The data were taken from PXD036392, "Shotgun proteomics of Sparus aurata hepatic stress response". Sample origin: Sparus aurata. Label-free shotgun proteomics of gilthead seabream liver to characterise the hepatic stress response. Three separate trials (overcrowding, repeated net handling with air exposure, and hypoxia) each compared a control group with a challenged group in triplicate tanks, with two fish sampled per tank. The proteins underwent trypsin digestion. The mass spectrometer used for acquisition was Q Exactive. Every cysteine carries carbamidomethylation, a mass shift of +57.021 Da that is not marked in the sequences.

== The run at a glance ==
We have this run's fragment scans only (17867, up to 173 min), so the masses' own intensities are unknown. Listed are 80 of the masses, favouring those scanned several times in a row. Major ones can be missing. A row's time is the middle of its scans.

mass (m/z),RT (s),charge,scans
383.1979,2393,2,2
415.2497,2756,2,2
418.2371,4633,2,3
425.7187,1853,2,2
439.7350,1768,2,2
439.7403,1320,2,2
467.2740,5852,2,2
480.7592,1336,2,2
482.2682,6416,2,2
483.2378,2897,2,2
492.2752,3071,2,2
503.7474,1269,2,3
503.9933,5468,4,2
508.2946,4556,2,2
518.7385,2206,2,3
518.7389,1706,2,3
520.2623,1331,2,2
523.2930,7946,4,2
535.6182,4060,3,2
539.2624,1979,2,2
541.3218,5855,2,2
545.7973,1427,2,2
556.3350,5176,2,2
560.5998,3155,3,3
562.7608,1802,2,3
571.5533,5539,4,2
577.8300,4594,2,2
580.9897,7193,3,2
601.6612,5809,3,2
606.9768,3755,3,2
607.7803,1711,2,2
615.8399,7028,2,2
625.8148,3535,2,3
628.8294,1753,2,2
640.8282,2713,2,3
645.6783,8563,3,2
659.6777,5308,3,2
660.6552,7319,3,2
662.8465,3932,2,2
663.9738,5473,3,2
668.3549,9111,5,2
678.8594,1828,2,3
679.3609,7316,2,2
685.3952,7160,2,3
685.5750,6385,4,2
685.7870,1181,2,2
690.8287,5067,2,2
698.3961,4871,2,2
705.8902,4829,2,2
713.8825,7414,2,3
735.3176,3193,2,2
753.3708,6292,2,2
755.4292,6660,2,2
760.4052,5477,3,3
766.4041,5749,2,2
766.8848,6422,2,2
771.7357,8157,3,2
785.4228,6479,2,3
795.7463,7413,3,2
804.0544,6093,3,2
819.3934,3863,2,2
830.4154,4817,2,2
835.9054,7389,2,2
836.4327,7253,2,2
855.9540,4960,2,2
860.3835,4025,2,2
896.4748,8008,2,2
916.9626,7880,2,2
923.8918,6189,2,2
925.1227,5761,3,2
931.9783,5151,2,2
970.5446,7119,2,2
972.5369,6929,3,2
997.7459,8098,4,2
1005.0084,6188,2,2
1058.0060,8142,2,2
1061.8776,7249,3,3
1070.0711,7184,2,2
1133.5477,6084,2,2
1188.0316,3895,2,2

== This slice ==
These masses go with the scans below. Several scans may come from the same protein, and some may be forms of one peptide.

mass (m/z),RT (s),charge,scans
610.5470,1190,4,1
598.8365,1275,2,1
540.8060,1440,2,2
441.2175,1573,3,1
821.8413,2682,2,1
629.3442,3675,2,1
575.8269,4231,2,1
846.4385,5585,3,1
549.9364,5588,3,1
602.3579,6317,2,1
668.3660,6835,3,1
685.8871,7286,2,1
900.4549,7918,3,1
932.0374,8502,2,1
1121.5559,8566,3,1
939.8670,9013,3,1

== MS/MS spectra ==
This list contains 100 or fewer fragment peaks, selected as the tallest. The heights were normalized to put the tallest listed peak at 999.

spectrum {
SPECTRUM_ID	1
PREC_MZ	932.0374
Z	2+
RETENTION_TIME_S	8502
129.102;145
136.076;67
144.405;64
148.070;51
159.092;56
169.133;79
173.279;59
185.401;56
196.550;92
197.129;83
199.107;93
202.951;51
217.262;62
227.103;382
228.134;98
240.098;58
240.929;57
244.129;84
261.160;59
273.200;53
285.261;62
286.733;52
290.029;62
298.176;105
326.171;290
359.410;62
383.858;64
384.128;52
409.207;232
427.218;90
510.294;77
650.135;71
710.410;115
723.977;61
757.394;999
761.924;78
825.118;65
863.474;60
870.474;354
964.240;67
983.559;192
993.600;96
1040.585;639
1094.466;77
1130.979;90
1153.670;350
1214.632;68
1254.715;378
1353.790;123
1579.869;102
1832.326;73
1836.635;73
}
Interpretation: LGLPEVTLGLLPAAAGSQR 0.90
Fragment annotation:
757.394,y8+
870.474,y9+
983.559,y10+
1040.585,y11+
1153.670,y12+
1254.715,y13+
1353.790,y14+
1579.869,y16+
510.294,b5+
710.410,b7+
993.600,b10+
199.107,internal PE-CO
227.103,internal PE
326.171,internal PEV
427.218,internal PEVT

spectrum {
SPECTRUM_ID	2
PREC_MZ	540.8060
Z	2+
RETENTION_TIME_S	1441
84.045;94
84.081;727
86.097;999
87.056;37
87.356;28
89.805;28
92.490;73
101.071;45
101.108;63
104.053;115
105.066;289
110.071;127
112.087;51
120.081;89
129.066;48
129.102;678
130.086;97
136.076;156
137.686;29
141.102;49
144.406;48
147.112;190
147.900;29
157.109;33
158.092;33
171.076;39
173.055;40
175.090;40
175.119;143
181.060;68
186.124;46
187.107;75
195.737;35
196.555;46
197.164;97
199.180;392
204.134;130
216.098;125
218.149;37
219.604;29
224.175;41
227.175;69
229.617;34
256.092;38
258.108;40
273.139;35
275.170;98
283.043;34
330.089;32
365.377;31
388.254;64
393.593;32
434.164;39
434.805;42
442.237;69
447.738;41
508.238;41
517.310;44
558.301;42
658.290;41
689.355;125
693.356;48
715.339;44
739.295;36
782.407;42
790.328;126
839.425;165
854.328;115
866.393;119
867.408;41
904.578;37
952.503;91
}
Interpretation: KLGSGSYLAGK 0.99
Fragment annotation:
147.112,y1+
204.134,y2+
275.170,y3+
388.254,y4+
782.407,y8+
839.425,y9+
952.503,y10+
693.356,b7+
129.102,y1-H2O+
130.086,y1-NH3+
186.124,y2-H2O+
187.107,y2-NH3+
224.175,b2-H2O+
101.108,a1+
84.081,imm. K-NH3
86.097,imm. L/I
136.076,imm. Y

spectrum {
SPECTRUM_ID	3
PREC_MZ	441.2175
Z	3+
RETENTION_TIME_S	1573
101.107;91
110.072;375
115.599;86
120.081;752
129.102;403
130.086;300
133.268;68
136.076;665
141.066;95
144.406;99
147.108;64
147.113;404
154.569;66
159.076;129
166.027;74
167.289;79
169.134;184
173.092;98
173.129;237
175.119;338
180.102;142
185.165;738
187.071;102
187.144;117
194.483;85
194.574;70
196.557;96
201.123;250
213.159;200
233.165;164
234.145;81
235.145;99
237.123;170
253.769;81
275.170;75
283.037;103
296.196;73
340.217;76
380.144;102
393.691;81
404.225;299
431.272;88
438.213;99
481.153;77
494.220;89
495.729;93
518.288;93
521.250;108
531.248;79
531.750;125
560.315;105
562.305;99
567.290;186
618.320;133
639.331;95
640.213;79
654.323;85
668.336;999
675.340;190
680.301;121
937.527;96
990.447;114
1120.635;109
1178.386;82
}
Interpretation: LFADAEDEQKR 0.99
Fragment annotation:
175.119,y1+
431.272,y3+
560.315,y4+
675.340,y5+
438.213,y7++
990.447,y8+
495.729,y8++
531.248,y9++
393.691,y6-H2O++
233.165,a2+
101.107,imm. K
120.081,imm. F

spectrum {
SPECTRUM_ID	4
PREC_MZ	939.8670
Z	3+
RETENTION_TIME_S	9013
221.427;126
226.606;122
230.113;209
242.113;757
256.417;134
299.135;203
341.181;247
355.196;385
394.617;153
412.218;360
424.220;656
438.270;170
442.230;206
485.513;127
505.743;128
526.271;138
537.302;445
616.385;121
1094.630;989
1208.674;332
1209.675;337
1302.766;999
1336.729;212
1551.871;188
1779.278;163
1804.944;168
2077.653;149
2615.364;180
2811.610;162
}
Interpretation: [Acetyl]-AQLSIVSGSVGLITLQNPPVNALSAAVR 0.90
Fragment annotation:
616.385,y6+
1094.630,y11+
1208.674,y12+
1336.729,y13+
242.113,b2+
355.196,b3+
442.230,b4+
424.220,b4-H2O+
537.302,b5-H2O+
230.113,internal SAA
1209.675,y12+ M+1

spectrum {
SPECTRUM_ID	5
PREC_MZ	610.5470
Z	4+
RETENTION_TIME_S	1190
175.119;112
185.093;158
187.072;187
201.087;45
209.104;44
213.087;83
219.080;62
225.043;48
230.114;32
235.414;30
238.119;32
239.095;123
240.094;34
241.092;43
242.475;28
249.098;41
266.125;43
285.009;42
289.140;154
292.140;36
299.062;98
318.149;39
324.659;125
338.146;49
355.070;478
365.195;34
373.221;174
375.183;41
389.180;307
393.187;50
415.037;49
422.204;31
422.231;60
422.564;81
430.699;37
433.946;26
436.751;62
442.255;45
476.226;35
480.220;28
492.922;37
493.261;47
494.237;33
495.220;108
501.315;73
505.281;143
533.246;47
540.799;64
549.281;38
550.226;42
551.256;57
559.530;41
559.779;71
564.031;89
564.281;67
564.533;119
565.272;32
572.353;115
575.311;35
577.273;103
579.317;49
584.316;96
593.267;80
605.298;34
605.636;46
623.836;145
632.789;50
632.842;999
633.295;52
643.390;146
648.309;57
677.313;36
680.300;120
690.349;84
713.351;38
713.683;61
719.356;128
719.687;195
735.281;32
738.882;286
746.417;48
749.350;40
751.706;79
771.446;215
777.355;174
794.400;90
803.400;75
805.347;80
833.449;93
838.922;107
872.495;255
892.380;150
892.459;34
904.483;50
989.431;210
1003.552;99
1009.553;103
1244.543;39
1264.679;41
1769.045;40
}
Interpretation: ADPSGPTHAEPDPSAHTQAAKPTR 0.99
Fragment annotation:
175.119,y1+
373.221,y3+
501.315,y4+
572.353,y5+
643.390,y6+
771.446,y7+
872.495,y8+
436.751,y8++
1009.553,y9+
505.281,y9++
540.799,y10++
584.316,y11++
1264.679,y12+
632.842,y12++
422.231,y12+++
690.349,y13++
738.882,y14++
492.922,y14+++
803.400,y15++
838.922,y16++
605.298,y17+++
719.356,y21+++
751.706,y22+++
564.031,y22++++
187.072,b2+
680.300,b14++
575.311,y11-H2O++
623.836,y12-H2O++
794.400,y15-H2O++
185.093,internal PS
201.087,internal AE
209.104,internal HA
213.087,internal DP
230.114,internal TQ
338.146,internal HAE
393.187,internal GPTH
494.237,internal PSAHT
577.273,internal PSGPTH
422.564,y12+++ M+1
493.261,y14+++ M+1
564.281,y22++++ M+1
564.533,y22++++ M+2
605.636,y17+++ M+1
719.687,y21+++ M+1

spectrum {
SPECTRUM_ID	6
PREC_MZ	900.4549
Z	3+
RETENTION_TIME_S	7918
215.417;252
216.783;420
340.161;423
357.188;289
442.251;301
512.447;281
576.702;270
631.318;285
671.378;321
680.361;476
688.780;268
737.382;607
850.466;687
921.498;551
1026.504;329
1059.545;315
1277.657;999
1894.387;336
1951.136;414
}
Interpretation: GGGNVVFVSSVAGYQPMQALGPYSVSK 0.60
Fragment annotation:
680.361,y6+
737.382,y7+
850.466,y8+
921.498,y9+
1277.657,y12+
631.318,b7+
1026.504,y20-NH3++

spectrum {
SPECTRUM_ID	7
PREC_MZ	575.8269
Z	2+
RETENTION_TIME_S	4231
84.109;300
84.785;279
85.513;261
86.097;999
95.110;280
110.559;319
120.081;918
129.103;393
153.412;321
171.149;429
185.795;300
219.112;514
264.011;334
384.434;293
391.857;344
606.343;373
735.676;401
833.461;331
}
Interpretation: FAVNITTASVK 0.90
Fragment annotation:
606.343,y6+
833.461,y8+
219.112,b2+
129.103,y1-H2O+
86.097,imm. L/I
120.081,imm. F

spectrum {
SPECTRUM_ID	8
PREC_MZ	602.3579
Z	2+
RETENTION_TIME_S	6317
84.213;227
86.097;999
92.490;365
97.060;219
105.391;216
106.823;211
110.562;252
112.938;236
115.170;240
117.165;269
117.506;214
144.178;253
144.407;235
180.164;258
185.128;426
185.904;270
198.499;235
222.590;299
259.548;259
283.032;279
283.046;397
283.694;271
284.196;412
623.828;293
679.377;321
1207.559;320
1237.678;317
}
Interpretation: LAVAGILGYAAGK 0.90
Fragment annotation:
679.377,y7+
185.128,b2+
284.196,b3+
86.097,imm. L/I

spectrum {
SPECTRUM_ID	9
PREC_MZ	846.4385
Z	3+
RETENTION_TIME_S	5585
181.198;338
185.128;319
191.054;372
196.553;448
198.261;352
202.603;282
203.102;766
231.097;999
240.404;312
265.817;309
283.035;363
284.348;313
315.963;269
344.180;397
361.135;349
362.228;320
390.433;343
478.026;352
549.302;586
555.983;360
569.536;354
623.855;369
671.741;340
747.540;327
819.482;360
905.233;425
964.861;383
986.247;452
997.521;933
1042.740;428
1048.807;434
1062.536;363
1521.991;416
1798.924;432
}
Interpretation: TELAEPIAVRPTSETVMYPAYAK 0.60
Fragment annotation:
549.302,y5+
997.521,y18++
231.097,b2+
344.180,b3+
203.102,a2+

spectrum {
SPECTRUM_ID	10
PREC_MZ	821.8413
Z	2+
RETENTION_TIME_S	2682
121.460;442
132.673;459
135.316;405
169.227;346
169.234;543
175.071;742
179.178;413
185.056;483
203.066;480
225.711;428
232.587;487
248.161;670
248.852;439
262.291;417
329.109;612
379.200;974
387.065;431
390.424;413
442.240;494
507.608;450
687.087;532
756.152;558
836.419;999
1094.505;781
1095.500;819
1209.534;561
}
Interpretation: DSSGSDEETENLMTK 0.90
Fragment annotation:
248.161,y2+
379.200,y3+
836.419,y7+
1094.505,y9+
1209.534,y10+
203.066,b2+
185.056,b2-H2O+
329.109,b4-H2O+
175.071,a2+
1095.500,y9+ M+1

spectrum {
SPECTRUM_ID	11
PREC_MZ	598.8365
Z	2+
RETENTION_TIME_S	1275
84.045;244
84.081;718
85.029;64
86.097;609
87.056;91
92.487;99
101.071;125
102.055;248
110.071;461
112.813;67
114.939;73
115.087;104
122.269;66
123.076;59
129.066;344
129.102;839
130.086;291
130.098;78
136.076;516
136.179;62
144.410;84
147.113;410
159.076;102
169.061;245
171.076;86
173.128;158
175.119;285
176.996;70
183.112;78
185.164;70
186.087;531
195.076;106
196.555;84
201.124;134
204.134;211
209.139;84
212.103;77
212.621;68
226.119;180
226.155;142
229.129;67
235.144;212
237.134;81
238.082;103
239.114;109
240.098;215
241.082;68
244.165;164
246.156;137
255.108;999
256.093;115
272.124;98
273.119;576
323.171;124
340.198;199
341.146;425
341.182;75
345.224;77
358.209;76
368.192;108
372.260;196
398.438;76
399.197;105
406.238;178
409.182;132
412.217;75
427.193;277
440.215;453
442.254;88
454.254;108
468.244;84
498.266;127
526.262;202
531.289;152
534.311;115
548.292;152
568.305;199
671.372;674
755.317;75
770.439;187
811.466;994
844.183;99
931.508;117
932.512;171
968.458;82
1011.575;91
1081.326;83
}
Interpretation: GQSIPNEVKPK 0.99
Fragment annotation:
147.113,y1+
244.165,y2+
372.260,y3+
811.466,y7+
406.238,y7++
1011.575,y9+
186.087,b2+
273.119,b3+
129.102,y1-H2O+
130.086,y1-NH3+
226.155,y2-H2O+
169.061,b2-NH3+
255.108,b3-H2O+
256.093,b3-NH3+
368.192,b4-H2O+
341.146,internal PNE
412.217,internal SIPN
440.215,internal PNEV
568.305,internal PNEVK
84.045,imm. E-H2O
84.081,imm. K-NH3
86.097,imm. L/I
87.056,imm. N
101.071,imm. Q
102.055,imm. E
Probably co-isolated: STTHVPQELGK [z=2] - y2+ 204.134, b4+ 427.193, b5+ 526.262, y6+ 671.372, y7+ 770.439

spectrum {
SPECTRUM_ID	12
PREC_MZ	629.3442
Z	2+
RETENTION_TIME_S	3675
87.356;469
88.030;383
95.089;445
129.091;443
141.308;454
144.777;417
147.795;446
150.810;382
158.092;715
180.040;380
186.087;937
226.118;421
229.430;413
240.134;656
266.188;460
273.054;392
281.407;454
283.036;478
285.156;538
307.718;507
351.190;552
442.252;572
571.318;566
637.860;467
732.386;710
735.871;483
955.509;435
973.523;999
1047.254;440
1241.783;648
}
Interpretation: NAVGALSSLSPNK 0.90
Fragment annotation:
732.386,y7+
973.523,y10+
186.087,b2+
285.156,b3+
955.509,y10-H2O+
158.092,a2+

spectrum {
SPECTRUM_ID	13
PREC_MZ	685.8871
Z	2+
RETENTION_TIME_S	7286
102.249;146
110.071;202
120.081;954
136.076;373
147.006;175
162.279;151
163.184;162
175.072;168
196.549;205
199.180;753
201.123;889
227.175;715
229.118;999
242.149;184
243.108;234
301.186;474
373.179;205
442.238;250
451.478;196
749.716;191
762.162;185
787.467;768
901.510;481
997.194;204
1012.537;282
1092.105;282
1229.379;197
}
Interpretation: DLLQNPLLYGPK 0.90
Fragment annotation:
301.186,y3+
787.467,y7+
901.510,y8+
229.118,b2+
1012.537,y9-NH3+
201.123,a2+
199.180,internal LL-CO
227.175,internal LL
242.149,internal LQ
243.108,internal QN
136.076,imm. Y

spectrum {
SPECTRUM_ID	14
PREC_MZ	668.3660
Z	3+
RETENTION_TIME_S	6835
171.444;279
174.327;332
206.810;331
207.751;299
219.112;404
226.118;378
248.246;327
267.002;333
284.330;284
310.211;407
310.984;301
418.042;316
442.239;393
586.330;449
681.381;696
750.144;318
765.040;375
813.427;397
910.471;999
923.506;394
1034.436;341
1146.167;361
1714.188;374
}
Interpretation: not identified

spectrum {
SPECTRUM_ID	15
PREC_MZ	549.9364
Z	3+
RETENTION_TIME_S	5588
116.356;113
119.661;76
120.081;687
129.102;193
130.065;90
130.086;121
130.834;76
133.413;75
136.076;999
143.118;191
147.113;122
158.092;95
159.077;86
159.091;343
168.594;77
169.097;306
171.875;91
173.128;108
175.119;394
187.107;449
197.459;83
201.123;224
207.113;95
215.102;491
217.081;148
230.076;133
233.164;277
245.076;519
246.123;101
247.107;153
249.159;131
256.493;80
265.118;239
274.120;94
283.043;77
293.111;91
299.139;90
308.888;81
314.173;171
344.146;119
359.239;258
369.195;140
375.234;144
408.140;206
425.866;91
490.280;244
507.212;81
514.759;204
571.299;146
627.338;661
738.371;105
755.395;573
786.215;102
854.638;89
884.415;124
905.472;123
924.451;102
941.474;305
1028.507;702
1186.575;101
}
Interpretation: VDEYLSWQHMAIR 0.99
Fragment annotation:
175.119,y1+
359.239,y3+
490.280,y4+
627.338,y5+
314.173,y5++
755.395,y6+
941.474,y7+
1028.507,y8+
514.759,y8++
571.299,y9++
215.102,b2+
344.146,b3+
507.212,b4+
158.092,y1-NH3+
738.371,y6-NH3+
924.451,y7-NH3+
187.107,a2+
173.128,internal LS-CO
201.123,internal LS
217.081,internal DE-CO
245.076,internal DE
246.123,internal SW-CO
265.118,internal EY-CO
274.120,internal SW
293.111,internal EY
408.140,internal DEY
136.076,imm. Y
159.091,imm. W

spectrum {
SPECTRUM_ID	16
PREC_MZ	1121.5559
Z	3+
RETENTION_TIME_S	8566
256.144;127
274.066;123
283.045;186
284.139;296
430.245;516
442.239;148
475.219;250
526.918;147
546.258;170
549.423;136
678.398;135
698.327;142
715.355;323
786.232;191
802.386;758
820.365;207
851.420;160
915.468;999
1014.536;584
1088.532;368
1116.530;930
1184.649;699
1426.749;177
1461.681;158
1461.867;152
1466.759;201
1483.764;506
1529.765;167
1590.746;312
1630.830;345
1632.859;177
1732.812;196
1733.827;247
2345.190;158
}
Interpretation: GEDFVDRPSIPTFEAAFGNQGLVLSNGNPWK 0.90
Fragment annotation:
430.245,y3+
715.355,y6+
802.386,y7+
915.468,y8+
1014.536,y9+
1184.649,y11+
1426.749,y13+
1483.764,y14+
1630.830,y15+
1116.530,b10+
1461.681,b13+
1590.746,b14+
1732.812,b16+
698.327,y6-NH3+
1088.532,a10+
256.144,internal PW-CO
284.139,internal PW
475.219,internal PTFE
546.258,internal PTFEA
1733.827,b16+ M+1

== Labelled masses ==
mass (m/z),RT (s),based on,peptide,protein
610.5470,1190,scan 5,ADPSGPTHAEPDPSAHTQAAKPTR,aspscr1
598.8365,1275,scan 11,GQSIPNEVKPK,Zgc:136493 (A0A671TRR3)
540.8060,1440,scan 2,KLGSGSYLAGK,Glutathione S-transferase rho (A0A671U177)
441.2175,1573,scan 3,LFADAEDEQKR,NSF
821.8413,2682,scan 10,DSSGSDEETENLMTK,GCN1
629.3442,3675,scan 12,NAVGALSSLSPNK,GCN1
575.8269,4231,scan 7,FAVNITTASVK,GCN1
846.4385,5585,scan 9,TELAEPIAVRPTSETVMYPAYAK (uncertain),"EPRS1, if the peptide is right"
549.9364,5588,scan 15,VDEYLSWQHMAIR,gstt1b
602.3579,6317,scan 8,LAVAGILGYAAGK,OCIAD2
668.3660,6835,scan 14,no label,-
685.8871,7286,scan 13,DLLQNPLLYGPK,Zgc:136493 (A0A671TRR3)
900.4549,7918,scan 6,GGGNVVFVSSVAGYQPMQALGPYSVSK (uncertain),"dhrs4, if the peptide is right"
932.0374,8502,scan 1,LGLPEVTLGLLPAAAGSQR,EHHADH
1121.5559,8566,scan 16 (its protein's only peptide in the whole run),GEDFVDRPSIPTFEAAFGNQGLVLSNGNPWK,Cytochrome P450 2J6-like (A0A671VYF1) (rests on one peptide)
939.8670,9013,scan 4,[Acetyl]-AQLSIVSGSVGLITLQNPPVNALSAAVR,EHHADH

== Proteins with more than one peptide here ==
- Scans 1 and 4: 2 peptides of Peroxisomal bifunctional enzyme (EHHADH, A0A671Z256). These scans cover residues 2-29 and 119-137 of its 719 residues.
- Scans 7, 10 and 12: 3 peptides of GCN1 activator of EIF2AK4 (GCN1, A0A671VNW3). These scans cover residues 9-19, 713-725 and 978-992 of its 2656 residues.
- Scans 11 and 13: 2 peptides of Zgc:136493 (LOC115579478, A0A671TRR3). These scans cover residues 77-88 and 356-366 of its 366 residues.